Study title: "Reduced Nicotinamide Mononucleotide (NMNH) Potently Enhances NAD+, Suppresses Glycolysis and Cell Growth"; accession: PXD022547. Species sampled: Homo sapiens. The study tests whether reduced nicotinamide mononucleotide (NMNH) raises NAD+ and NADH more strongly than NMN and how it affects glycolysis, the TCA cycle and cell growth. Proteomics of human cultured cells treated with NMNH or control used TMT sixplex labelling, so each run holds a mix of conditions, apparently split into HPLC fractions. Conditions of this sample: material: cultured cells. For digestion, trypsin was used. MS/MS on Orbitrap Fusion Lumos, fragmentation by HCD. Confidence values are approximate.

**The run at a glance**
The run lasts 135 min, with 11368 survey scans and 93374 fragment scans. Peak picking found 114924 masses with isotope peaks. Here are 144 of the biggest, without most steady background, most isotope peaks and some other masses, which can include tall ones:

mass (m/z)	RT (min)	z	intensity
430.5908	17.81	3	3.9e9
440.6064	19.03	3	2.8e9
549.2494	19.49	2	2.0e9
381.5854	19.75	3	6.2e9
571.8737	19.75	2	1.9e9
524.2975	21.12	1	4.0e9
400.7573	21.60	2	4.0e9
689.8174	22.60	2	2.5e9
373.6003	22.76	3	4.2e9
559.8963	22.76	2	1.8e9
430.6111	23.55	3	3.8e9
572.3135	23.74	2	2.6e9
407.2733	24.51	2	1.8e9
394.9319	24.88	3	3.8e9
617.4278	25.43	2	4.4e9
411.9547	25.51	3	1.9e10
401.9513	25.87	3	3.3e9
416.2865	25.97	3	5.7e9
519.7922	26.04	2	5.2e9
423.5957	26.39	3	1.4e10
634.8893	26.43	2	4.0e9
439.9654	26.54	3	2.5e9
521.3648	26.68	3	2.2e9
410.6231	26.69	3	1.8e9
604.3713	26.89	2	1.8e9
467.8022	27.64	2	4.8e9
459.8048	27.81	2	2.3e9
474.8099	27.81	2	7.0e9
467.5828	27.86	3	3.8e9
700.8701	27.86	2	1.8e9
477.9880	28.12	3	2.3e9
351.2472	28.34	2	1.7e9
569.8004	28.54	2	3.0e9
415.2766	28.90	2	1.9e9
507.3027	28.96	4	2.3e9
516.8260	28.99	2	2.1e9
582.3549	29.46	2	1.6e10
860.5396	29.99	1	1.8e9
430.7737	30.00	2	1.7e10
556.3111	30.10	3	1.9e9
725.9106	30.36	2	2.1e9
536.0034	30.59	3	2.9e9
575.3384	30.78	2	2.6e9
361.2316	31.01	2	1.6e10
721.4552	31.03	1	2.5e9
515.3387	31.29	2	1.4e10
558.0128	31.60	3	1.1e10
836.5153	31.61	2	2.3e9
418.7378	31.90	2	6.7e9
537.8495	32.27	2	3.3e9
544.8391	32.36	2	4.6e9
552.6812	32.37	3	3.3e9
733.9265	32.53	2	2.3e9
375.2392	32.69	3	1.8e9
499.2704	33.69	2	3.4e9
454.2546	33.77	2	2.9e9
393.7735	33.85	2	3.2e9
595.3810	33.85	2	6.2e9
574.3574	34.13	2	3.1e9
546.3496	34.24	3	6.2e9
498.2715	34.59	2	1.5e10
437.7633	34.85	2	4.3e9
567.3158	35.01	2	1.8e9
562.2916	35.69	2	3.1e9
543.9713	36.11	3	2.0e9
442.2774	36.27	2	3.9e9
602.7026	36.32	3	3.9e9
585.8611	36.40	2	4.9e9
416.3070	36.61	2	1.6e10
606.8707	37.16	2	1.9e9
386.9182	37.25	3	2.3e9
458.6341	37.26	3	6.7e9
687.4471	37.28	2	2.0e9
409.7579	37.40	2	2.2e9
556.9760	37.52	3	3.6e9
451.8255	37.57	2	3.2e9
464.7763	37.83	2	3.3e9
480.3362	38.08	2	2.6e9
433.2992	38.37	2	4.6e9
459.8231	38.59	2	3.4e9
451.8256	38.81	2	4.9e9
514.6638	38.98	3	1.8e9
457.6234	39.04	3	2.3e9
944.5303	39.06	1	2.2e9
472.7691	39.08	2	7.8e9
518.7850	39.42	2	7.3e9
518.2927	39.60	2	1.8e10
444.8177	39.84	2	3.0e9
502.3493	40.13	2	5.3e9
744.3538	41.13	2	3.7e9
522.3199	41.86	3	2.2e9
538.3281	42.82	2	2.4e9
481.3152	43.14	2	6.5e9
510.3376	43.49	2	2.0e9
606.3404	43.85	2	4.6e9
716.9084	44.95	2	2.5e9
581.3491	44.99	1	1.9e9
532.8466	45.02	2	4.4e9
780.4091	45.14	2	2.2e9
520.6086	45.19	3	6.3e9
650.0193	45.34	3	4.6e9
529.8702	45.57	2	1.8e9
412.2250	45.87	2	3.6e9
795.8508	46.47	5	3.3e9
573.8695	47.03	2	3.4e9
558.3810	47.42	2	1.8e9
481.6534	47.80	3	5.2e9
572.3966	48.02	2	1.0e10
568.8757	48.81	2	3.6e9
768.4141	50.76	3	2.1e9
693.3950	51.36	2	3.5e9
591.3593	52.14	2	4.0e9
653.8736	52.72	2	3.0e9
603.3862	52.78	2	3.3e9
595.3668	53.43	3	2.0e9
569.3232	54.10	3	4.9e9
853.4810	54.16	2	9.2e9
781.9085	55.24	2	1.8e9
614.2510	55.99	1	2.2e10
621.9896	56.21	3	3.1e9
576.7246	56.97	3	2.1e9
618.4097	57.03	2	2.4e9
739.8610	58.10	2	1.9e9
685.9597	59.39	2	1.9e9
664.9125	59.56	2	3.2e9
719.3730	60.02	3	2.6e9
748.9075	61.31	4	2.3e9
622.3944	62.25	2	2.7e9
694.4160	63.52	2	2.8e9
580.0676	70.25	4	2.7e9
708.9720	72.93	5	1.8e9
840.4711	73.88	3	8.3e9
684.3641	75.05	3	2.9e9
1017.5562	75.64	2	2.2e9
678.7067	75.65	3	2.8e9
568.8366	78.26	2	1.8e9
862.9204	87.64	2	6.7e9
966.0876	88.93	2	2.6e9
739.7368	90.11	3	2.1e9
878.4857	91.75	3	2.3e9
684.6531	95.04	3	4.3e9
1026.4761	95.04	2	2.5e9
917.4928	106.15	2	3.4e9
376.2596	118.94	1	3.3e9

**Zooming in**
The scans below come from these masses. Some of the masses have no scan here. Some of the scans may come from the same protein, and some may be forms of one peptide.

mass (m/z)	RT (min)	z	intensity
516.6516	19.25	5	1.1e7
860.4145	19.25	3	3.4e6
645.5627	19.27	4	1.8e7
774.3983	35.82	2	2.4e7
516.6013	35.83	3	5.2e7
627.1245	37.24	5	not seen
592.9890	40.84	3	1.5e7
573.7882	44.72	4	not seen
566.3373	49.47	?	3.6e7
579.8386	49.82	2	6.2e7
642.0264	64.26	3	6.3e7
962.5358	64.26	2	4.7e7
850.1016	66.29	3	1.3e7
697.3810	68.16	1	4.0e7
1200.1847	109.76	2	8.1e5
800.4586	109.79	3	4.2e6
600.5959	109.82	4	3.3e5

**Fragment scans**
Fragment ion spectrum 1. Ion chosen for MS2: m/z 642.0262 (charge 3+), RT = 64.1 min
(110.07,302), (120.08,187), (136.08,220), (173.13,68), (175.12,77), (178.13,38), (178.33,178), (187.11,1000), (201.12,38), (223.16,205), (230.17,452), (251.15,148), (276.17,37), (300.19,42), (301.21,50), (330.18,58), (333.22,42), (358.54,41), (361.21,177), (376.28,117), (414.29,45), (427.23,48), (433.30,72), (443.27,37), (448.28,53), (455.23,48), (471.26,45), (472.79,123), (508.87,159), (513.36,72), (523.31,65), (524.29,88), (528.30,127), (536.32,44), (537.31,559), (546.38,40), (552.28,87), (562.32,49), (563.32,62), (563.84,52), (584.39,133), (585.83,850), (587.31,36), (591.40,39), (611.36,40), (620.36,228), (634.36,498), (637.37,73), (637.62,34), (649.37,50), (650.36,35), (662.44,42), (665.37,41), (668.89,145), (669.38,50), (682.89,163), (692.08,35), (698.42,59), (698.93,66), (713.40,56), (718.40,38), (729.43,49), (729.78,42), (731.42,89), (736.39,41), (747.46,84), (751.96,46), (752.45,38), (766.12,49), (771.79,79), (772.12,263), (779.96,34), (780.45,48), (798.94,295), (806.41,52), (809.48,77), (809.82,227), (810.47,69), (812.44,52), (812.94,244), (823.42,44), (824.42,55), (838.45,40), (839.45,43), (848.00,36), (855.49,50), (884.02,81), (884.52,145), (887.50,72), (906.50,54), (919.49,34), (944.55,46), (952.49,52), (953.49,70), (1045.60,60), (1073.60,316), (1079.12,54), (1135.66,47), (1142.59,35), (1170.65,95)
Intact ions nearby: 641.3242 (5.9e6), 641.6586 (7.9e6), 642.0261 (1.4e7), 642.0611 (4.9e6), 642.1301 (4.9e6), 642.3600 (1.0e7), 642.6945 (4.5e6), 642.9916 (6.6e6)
What it could be:
1. (tmt)-MPEK(tmt)EPPPPYLPA [high, 99%]
Peaks accounted for:
Imm-Y: 136.08
y2: 187.11
cleaved tag: 230.17
y3: 300.19
a1: 333.22
b1: 361.21
int(PPPY): 455.23
int(PPYL): 471.26
b4^2: 472.79
b5-H2O^2: 528.30
b5^2: 537.31
int(PPPPY): 552.28
b6^2: 585.83
b3: 587.31
b7^2: 634.36
int(PPPPYL): 665.37
y10^2: 669.38
b8^2: 682.89
int(PEK(tmt)E): 713.40
b9^2: 731.42
b10^2: 812.94
b4: 944.55
b5: 1073.60
b6: 1170.65
Apparently also in the isolation window: (tmt)-AFNSSSFNSNTFLTR (3+, m/z 641.32): y1 175.12, y2 276.17, b2 448.28, y4 536.32, b3 562.32, y5 637.37, b6 823.42, y8 952.49

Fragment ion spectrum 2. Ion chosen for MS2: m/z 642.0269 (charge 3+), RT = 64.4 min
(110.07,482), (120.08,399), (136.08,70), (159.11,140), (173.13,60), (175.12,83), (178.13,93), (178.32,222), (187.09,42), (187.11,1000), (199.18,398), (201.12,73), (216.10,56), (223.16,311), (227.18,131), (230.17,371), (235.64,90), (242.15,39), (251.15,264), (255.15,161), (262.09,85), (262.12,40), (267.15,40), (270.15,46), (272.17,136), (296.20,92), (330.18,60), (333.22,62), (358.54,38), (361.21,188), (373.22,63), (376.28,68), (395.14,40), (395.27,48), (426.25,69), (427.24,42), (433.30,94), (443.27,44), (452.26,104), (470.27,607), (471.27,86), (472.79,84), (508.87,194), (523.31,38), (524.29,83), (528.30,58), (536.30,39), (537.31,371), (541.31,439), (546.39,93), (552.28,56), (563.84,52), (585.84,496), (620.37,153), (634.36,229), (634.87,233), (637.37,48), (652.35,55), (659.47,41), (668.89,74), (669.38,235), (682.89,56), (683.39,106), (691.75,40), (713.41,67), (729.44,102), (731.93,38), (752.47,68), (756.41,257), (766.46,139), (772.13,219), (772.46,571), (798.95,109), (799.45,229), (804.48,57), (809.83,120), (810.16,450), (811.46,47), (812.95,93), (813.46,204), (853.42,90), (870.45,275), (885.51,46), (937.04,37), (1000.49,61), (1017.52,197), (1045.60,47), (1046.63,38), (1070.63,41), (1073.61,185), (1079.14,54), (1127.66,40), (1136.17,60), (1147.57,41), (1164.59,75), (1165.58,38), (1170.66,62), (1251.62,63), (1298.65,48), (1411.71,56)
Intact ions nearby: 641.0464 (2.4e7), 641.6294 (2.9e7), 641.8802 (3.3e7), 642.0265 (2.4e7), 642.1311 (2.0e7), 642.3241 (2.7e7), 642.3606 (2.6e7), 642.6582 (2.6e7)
The same precursor as scan 1 and at about the same time. Recurring here: scan 1's b5^2, b6, b6^2, b7^2, b8^2, b10^2, y2 and y10^2.
What it could be:
1. (tmt)-MPEK(tmt)EPPPPYLPA [high, 99%]
Peaks accounted for:
Imm-Y: 136.08
y2: 187.11
cleaved tag: 230.17
a1: 333.22
b1: 361.21
b4^2: 472.79
b5-H2O^2: 528.30
b5^2: 537.31
int(PPPPY): 552.28
b6^2: 585.84
b7^2: 634.36
b7^2 M+1: 634.87
y10^2: 669.38
b8^2: 682.89
int(PEK(tmt)E): 713.41
b10^2: 812.95
b5: 1073.61
b6: 1170.66

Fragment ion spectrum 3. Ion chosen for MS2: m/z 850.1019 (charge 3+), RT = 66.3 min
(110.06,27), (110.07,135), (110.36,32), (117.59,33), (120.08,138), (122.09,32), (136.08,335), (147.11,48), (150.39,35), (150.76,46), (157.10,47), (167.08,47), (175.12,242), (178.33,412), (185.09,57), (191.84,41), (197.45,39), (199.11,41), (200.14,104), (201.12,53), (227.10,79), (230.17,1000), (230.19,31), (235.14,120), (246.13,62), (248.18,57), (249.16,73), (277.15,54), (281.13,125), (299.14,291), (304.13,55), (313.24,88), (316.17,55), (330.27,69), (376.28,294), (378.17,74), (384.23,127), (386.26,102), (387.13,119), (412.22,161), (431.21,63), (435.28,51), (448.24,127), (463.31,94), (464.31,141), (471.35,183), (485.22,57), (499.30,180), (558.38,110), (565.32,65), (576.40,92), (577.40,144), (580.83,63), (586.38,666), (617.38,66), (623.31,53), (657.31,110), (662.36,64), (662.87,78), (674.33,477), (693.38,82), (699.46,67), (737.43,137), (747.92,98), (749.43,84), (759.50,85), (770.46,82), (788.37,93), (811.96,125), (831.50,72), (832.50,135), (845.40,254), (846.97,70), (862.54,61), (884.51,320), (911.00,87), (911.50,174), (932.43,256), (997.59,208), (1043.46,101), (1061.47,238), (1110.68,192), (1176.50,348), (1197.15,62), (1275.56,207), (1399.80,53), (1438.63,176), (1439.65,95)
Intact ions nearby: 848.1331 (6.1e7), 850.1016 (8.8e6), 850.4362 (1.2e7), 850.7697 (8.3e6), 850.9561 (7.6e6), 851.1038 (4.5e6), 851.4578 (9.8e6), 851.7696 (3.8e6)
What it could be:
1. DLK(tmt)PSNILYVDESGNPEC(cam)LR [high, 99%]
Peaks accounted for:
Imm-Y: 136.08
int(PS-CO): 157.10
int(PS-H2O): 167.08
y1: 175.12
int(PS): 185.09
int(PE-CO): 199.11
a2: 201.12
int(PE): 227.10
cleaved tag: 230.17
int(LY-CO): 249.16
int(LY): 277.15
int(PSN-H2O): 281.13
int(PSN): 299.14
int(YVD): 378.17
int(PEC(cam)): 387.13
int(PSNI): 412.22
y3-NH3: 431.21
y3: 448.24
int(LK(tmt)): 471.35
b7^2: 499.30
a3: 558.38
b3: 586.38
y5-NH3: 657.31
y5: 674.33
b5: 770.46
y6: 788.37
y7: 845.40
b6: 884.51
y8: 932.43
b7: 997.59
y9-H2O: 1043.46
y9: 1061.47
b8: 1110.68
y10: 1176.50
y11: 1275.56
y12: 1438.63

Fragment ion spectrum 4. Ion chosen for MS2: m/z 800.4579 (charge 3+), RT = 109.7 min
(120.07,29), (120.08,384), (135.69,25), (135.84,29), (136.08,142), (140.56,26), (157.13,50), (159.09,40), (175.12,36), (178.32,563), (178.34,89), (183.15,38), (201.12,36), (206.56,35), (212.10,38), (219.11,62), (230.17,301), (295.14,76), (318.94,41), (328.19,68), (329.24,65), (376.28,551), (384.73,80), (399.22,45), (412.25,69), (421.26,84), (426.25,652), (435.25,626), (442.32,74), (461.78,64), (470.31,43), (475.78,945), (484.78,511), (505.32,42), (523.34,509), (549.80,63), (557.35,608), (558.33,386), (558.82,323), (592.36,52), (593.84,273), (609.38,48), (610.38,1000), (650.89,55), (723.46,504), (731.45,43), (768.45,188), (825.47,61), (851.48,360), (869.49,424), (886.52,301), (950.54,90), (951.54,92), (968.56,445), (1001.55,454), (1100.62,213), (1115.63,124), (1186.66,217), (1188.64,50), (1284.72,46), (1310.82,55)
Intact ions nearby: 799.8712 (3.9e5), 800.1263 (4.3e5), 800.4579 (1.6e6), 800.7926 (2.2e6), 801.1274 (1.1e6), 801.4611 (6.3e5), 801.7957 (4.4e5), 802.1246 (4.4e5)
What it could be:
1. (tmt)-VLDPNTVFALVN(deam)YISFK(tmt) [high, 99%]
Peaks accounted for:
Imm-F: 120.08
Imm-Y: 136.08
int(TV): 201.12
int(PN): 212.10
int(FA): 219.11
cleaved tag: 230.17
int(LVN(deam)): 328.19
b1: 329.24
y1: 376.28
int(ALVN(deam)): 399.22
y5-NH3^2: 435.25
b2: 442.32
y2: 523.34
b3: 557.35
y3-H2O: 592.36
y3: 610.38
y4: 723.46
b5: 768.45
b6-H2O: 851.48
b6: 869.49
y5: 886.52
b7-H2O: 950.54
b7-H2O M+1: 951.54
b7: 968.56
y6: 1001.55
y7: 1100.62
b8: 1115.63
b9: 1186.66

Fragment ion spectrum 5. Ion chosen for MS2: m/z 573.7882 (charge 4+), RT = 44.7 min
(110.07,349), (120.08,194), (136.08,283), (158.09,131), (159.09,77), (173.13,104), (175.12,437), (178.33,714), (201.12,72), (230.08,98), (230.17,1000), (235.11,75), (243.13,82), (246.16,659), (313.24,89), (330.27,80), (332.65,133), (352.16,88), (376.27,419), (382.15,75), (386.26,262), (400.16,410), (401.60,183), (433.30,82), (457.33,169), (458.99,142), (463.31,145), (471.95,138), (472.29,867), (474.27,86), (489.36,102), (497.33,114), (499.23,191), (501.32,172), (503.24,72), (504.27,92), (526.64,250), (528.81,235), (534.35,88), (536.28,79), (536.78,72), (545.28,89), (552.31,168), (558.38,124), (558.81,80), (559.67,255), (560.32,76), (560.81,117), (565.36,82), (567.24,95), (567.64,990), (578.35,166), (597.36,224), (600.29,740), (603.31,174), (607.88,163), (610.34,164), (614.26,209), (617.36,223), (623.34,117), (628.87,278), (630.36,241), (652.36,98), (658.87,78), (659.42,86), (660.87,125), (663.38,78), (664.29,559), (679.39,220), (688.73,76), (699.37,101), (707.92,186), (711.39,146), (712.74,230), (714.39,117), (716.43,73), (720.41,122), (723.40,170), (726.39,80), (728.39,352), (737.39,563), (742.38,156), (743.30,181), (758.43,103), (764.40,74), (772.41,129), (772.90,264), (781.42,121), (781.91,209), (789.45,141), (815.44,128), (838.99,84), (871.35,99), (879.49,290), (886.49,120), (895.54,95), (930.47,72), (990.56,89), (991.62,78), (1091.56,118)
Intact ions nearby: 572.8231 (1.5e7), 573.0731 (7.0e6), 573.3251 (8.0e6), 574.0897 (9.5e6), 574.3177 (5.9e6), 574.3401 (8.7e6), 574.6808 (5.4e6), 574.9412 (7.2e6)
What it could be:
1. DFHVDEQTTVK(tmt)VPM(ox)MNR [low, 55%]
2. DFHVDEQTTVK(tmt)VPMM(ox)NR [low, 40%]
Localization is not certain.
Fragments explained for the leading candidate:
Imm-H: 110.07
Imm-F: 120.08
y1-NH3: 158.09
y1: 175.12
cleaved tag: 230.17
a2: 235.11
y5^2: 332.65
int(HVD): 352.16
b3-H2O: 382.15
b3: 400.16
b4: 499.23
y4-CH4SO: 503.24
y7-CH4SO^2: 528.81
y7-NH3^2: 552.31
int(TVK(tmt)): 558.38
y7^2: 560.81
y4: 567.24
y8-CH4SO^2: 578.35
y5-CH4SO: 600.29
y8^2: 610.34
b5: 614.26
y9-CH4SO^2: 628.87
y9-NH3^2: 652.36
int(TTVK(tmt)): 659.42
y9^2: 660.87
y5: 664.29
y10-CH4SO^2: 679.39
y10^2: 711.39
y16^3: 726.39
b6: 743.30
b7: 871.35

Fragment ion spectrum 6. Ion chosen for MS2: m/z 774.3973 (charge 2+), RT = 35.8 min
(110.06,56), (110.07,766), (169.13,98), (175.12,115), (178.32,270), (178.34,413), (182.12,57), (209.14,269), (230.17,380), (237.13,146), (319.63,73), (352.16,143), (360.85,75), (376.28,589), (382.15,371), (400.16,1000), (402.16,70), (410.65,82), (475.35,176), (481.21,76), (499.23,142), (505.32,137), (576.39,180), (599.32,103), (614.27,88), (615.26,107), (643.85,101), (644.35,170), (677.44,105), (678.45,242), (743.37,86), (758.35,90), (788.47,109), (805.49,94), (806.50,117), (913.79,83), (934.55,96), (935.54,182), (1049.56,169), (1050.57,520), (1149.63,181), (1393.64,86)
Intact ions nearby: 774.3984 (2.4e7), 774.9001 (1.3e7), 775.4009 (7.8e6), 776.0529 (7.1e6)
What it could be:
1. DFHVDEQTTVK(tmt) [high, 99%]
Peaks accounted for:
Imm-H: 110.07
int(HV-CO): 209.14
cleaved tag: 230.17
int(HV): 237.13
int(HVD): 352.16
y1: 376.28
b3-H2O: 382.15
b3: 400.16
y2: 475.35
b4-H2O: 481.21
b4: 499.23
y3: 576.39
b5: 614.27
y4: 677.44
y5-NH3: 788.47
y5: 805.49
y6: 934.55
y7: 1049.56

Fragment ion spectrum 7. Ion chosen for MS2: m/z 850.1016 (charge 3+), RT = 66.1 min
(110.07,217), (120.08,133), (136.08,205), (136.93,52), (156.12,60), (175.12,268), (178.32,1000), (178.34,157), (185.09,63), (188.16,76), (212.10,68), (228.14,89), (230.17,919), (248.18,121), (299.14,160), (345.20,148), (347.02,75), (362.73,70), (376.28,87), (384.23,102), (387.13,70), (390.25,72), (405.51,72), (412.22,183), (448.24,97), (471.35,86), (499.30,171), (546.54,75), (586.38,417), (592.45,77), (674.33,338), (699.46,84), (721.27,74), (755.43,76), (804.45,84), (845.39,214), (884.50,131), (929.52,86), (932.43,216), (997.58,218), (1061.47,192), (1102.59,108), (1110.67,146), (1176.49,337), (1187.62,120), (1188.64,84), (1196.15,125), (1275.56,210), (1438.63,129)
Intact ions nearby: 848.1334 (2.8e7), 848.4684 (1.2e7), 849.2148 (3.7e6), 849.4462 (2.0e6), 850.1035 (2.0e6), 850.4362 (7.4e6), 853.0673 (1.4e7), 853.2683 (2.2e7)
The same precursor as scan 3 and at about the same time. The peaks in common include that scan's y3, y5, y7, y8, y9, y10, y11 and y12.
What it could be:
1. DLK(tmt)PSNILYVDESGNPEC(cam)LR [high, 99%]
Peaks accounted for:
Imm-Y: 136.08
y1: 175.12
cleaved tag: 230.17
int(PSN): 299.14
int(PEC(cam)): 387.13
int(PSNI): 412.22
y3: 448.24
b7^2: 499.30
b3: 586.38
y5: 674.33
y7: 845.39
b6: 884.50
y8: 932.43
b7: 997.58
y9: 1061.47
b8: 1110.67
y10: 1176.49
y11: 1275.56
y12: 1438.63

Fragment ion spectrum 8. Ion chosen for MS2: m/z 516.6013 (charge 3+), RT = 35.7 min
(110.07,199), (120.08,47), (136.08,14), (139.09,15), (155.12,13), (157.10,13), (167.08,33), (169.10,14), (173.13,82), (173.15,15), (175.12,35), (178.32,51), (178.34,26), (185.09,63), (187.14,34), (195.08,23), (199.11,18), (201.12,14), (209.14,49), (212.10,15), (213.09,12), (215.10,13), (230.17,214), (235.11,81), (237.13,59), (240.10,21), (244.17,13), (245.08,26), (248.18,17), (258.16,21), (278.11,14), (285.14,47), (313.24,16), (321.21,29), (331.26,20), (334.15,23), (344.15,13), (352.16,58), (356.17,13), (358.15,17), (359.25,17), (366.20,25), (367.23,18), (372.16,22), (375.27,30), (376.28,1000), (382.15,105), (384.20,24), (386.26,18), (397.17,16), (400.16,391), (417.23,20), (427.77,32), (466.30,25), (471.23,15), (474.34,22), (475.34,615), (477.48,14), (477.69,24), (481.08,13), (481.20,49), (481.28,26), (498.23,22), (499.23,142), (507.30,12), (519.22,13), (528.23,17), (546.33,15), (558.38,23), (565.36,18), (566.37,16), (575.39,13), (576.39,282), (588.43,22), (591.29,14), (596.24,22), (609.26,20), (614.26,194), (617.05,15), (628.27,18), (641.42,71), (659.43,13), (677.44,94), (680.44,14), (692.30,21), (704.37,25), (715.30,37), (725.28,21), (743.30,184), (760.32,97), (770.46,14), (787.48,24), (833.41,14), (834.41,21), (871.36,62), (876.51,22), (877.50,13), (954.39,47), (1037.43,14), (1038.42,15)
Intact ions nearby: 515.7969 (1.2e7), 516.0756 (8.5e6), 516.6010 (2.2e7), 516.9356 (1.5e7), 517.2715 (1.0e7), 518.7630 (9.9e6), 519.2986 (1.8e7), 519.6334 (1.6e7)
The same neutral mass as scan 6, at another charge and at about the same time. The peaks in common include that scan's b3, b4, b5, y1, y2, y3 and y4.
What it could be:
1. DFHVDEQTTVK(tmt) [high, 99%]
Peaks accounted for:
Imm-H: 110.07
Imm-F: 120.08
int(TV-CO): 173.13
int(TV): 201.12
int(HV-CO): 209.14
int(VD): 215.10
cleaved tag: 230.17
a2: 235.11
int(HV): 237.13
int(DE): 245.08
int(FH): 285.14
int(VDE): 344.15
int(HVD): 352.16
y1-NH3: 359.25
b6^2: 372.16
y1: 376.28
b3-H2O: 382.15
int(FHV): 384.20
b3: 400.16
a4: 471.23
y2: 475.34
int(HVDE): 481.20
b4: 499.23
b9-H2O^2: 528.23
y3-H2O: 558.38
y3: 576.39
b5-H2O: 596.24
b5: 614.26
y4-H2O: 659.43
y4: 677.44
a6: 715.30
b6: 743.30
y5-H2O: 787.48
b7: 871.36
b8-H2O: 954.39

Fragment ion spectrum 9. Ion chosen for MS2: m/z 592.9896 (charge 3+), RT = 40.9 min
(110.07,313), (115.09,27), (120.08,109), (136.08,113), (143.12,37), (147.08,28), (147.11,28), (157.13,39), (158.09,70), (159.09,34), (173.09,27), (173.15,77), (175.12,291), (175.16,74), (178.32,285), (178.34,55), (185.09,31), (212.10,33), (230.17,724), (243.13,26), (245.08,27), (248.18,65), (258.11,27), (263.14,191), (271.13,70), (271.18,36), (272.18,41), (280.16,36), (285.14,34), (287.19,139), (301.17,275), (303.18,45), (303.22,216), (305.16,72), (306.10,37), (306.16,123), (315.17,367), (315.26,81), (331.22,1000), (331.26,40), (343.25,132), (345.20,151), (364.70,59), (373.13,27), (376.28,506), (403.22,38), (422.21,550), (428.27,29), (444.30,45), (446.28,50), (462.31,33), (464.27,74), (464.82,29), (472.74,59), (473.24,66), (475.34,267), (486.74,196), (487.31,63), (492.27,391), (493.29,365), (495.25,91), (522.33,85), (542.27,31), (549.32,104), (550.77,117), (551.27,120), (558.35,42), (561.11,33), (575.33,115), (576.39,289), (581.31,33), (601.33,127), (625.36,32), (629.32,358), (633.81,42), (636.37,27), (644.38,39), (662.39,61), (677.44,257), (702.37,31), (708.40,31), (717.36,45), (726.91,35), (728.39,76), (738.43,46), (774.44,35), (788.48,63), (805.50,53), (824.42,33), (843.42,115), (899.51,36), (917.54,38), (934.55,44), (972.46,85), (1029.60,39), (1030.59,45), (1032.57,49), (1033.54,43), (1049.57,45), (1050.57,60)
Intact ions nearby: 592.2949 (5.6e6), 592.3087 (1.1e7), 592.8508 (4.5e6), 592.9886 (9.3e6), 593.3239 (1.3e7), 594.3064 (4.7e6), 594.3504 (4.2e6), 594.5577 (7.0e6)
Against scan 8, this peptide measures about 229.16 Da heavier. Shared peaks include scan 8's y1, y2, y3 and y4. Shifted by that mass, divided by the ion's charge: that scan's b3 to 629.32, b4 to 728.39, b5 to 843.42, b6 to 972.46, b6^2 to 486.74.
What it could be:
1. (tmt)-DFHVDEQTTVK(tmt) [high, 99%]
Peaks accounted for:
Imm-H: 110.07
Imm-F: 120.08
cleaved tag: 230.17
int(DE): 245.08
int(EQ): 258.11
int(FH): 285.14
b3-H2O^2: 306.16
b3^2: 315.17
b1: 345.20
b4^2: 364.70
y1: 376.28
b5^2: 422.21
a2: 464.27
y2: 475.34
b6^2: 486.74
b2: 492.27
b7^2: 550.77
b7^2 M+1: 551.27
y3: 576.39
a3: 601.33
b3: 629.32
y4: 677.44
b4: 728.39
y5-NH3: 788.48
y5: 805.50
b5: 843.42
y6: 934.55
b6: 972.46
y7: 1049.57

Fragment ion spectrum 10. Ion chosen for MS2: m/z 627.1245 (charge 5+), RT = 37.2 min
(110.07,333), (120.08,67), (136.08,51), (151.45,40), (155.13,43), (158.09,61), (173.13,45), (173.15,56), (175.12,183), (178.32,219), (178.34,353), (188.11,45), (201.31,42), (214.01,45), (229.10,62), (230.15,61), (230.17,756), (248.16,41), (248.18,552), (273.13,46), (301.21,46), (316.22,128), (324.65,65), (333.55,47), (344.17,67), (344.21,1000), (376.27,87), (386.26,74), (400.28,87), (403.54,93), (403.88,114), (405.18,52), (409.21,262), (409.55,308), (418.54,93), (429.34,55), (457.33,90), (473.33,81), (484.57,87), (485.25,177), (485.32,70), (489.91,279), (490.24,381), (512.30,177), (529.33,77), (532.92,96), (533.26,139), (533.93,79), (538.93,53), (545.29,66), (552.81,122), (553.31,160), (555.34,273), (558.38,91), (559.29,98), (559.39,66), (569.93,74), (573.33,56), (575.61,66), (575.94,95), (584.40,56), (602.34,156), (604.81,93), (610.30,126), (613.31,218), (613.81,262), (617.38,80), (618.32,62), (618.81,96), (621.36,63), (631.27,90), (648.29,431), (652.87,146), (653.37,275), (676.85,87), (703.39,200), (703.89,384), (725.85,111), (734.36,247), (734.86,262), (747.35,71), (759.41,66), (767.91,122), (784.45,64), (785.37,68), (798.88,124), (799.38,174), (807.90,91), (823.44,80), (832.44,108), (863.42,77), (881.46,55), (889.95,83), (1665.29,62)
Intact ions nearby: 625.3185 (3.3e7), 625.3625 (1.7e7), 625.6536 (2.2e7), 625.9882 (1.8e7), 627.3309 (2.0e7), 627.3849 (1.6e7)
What it could be:
1. (tmt)-HTTERDFHVDEQ(deam)TTVK(tmt)VPMMNR selected as M+1 [medium, 80%]
2. (tmt)-HTTERDFHVDEQTTVK(tmt)VPMMNR selected as M+2 [very low, 10%]
Either deamidation, or the instrument picked a heavier isotope.
Fragments explained for the leading candidate:
Imm-H: 110.07
Imm-F: 120.08
y1-NH3: 158.09
y1: 175.12
cleaved tag: 230.17
y5^2: 324.65
b8^3: 418.54
b6^2: 485.25
b10^3: 489.91
b10^3 M+1: 490.24
b11^3: 532.92
b11^3 M+1: 533.26
y7^2: 552.81
y7^2 M+1: 553.31
int(TVK(tmt)): 558.38
b12^3: 575.94
y8^2: 602.34
b8-H2O^2: 618.32
b8-NH3^2: 618.81
y5-NH3: 631.27
y5: 648.29
y9^2: 652.87
y9^2 M+1: 653.37
b9^2: 676.85
y10^2: 703.39
y10^2 M+1: 703.89
b10-NH3^2: 725.85
b10^2: 734.36
b10^2 M+1: 734.86
y6: 747.35
y11-NH3^2: 759.41
y11^2: 767.91
b11^2: 798.88
b11^2 M+1: 799.38
y12-H2O^2: 823.44
y12^2: 832.44
b12^2: 863.42
y13^2: 889.95

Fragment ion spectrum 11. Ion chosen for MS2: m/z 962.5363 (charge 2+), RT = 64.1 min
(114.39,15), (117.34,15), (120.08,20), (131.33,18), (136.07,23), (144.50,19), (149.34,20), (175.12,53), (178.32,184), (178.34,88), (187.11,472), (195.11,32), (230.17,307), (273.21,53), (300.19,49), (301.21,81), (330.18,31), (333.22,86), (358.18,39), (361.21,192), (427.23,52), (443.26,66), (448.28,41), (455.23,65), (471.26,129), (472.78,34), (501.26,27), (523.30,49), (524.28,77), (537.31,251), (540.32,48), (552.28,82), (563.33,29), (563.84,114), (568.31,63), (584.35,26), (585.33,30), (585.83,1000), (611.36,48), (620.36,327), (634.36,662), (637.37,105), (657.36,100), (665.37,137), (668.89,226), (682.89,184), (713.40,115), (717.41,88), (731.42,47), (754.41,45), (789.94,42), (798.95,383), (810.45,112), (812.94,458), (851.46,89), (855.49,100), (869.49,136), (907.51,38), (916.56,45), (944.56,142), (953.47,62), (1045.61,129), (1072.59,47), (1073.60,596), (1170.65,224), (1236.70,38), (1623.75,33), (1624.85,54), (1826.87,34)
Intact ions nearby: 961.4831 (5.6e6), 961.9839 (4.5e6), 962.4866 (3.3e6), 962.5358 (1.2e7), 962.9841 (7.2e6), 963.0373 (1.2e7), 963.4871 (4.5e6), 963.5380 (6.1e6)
Same neutral mass as scan 2, at another charge and at about the same time. Shared peaks include scan 2's b1, b5, b6, b6^2, b7^2, b8^2, b10^2 and y2.
What it could be:
1. (tmt)-MPEK(tmt)EPPPPYLPA [high, 99%]
Peaks accounted for:
Imm-Y: 136.07
y2: 187.11
int(PP): 195.11
cleaved tag: 230.17
y3: 300.19
a1: 333.22
int(PPY): 358.18
b1: 361.21
int(PPPY): 455.23
int(PPYL): 471.26
int(PPPPY): 552.28
int(PPPYL): 568.31
b6^2: 585.83
b7^2: 634.36
y6: 657.36
int(PPPPYL): 665.37
b8^2: 682.89
int(PEK(tmt)E): 713.40
b9^2: 731.42
y7: 754.41
int(PEK(tmt)EP): 810.45
b10^2: 812.94
y8: 851.46
b11^2: 869.49
int(PEK(tmt)EPP): 907.51
a4: 916.56
b4: 944.56
a5: 1045.61
b5: 1073.60
b6: 1170.65

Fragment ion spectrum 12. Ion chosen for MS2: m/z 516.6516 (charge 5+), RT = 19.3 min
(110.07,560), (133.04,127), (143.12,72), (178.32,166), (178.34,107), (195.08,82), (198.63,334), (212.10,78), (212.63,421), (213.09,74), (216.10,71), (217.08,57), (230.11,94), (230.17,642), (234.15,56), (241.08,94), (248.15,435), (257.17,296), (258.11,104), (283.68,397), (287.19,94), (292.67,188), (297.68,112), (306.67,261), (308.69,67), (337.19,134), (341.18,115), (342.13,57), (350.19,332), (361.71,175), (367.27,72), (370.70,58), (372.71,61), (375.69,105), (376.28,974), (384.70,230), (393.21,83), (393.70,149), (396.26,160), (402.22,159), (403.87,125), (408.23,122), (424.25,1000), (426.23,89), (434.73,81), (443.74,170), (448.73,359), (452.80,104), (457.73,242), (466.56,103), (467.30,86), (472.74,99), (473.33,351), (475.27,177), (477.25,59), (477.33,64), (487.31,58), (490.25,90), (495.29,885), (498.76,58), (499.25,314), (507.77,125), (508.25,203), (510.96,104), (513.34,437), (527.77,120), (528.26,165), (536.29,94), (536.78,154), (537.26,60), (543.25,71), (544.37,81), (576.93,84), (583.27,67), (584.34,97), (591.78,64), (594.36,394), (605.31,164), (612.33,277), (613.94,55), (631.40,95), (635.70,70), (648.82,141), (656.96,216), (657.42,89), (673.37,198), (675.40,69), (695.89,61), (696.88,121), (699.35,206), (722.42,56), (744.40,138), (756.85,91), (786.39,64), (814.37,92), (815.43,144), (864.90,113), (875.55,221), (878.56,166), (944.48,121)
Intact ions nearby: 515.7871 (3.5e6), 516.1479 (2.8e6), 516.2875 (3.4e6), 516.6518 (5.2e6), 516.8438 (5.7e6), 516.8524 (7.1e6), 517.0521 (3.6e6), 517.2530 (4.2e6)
What it could be:
1. (tmt)-GHAVQETDDTSHQEAAC(cam)HK(tmt) [high, 99%]
Peaks accounted for:
Imm-H: 110.07
Imm-C(cam): 133.04
b2^2: 212.63
int(TD): 217.08
int(QE-CO): 230.11
cleaved tag: 230.17
b3^2: 248.15
y2^2: 257.17
int(QE): 258.11
b1: 287.19
b4^2: 297.68
y3^2: 337.19
b5^2: 361.71
y4^2: 372.71
y1: 376.28
a2: 396.26
y8^3: 403.87
y5^2: 408.23
b2: 424.25
b6^2: 426.23
y10^3: 466.56
a3: 467.30
y6^2: 472.74
b3: 495.29
y2: 513.34
y7-H2O^2: 527.77
y7-NH3^2: 528.26
y7^2: 536.78
y12^3: 543.25
y13^3: 576.93
b9-NH3^2: 583.27
b9^2: 591.78
b4: 594.36
y8^2: 605.31
y9^2: 648.82
y3: 673.37
y10^2: 699.35
b5: 722.42
y4: 744.40
y11^2: 756.85
y12^2: 814.37
y13^2: 864.90
y6: 944.48

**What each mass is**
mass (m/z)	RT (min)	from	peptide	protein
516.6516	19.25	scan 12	(tmt)-GHAVQETDDTSHQEAAC(cam)HK(tmt)	SERPINA1 of Bos taurus, a contaminant
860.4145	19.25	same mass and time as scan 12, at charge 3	(tmt)-GHAVQETDDTSHQEAAC(cam)HK(tmt)	SERPINA1 of Bos taurus, a contaminant
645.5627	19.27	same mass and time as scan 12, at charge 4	(tmt)-GHAVQETDDTSHQEAAC(cam)HK(tmt)	SERPINA1 of Bos taurus, a contaminant
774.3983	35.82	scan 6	DFHVDEQTTVK(tmt)	SERPINA1 of Bos taurus, a contaminant
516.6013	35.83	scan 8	DFHVDEQTTVK(tmt)	SERPINA1 of Bos taurus, a contaminant
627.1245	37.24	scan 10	(tmt)-HTTERDFHVDEQ(deam)TTVK(tmt)VPMMNR selected as M+1 (uncertain)	SERPINA1 of Bos taurus, a contaminant
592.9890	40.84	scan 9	(tmt)-DFHVDEQTTVK(tmt)	SERPINA1 of Bos taurus, a contaminant
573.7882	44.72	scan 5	DFHVDEQTTVK(tmt)VPM(ox)MNR (site uncertain)	SERPINA1 of Bos taurus, a contaminant
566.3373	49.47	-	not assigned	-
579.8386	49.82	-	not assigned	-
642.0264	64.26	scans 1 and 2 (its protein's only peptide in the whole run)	(tmt)-MPEK(tmt)EPPPPYLPA	LAPTM4A (rests on one peptide)
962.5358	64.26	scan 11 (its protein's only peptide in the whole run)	(tmt)-MPEK(tmt)EPPPPYLPA	LAPTM4A (rests on one peptide)
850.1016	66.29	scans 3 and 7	DLK(tmt)PSNILYVDESGNPEC(cam)LR	RPS6KA1
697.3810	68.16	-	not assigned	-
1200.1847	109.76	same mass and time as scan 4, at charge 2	(tmt)-VLDPNTVFALVN(deam)YISFK(tmt)	SERPINA1 of Bos taurus, a contaminant
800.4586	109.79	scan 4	(tmt)-VLDPNTVFALVN(deam)YISFK(tmt)	SERPINA1 of Bos taurus, a contaminant
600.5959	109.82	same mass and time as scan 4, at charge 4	(tmt)-VLDPNTVFALVN(deam)YISFK(tmt)	SERPINA1 of Bos taurus, a contaminant

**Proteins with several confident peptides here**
- Scans 4, 5, 6, 8, 9, 10 and 12: 5 peptides of Alpha-1-antiproteinase (SERPINA1, P34955, Bos taurus), a common contaminant. These scans cover residues 29-47, 197-213 and 224-245 of its 416 residues.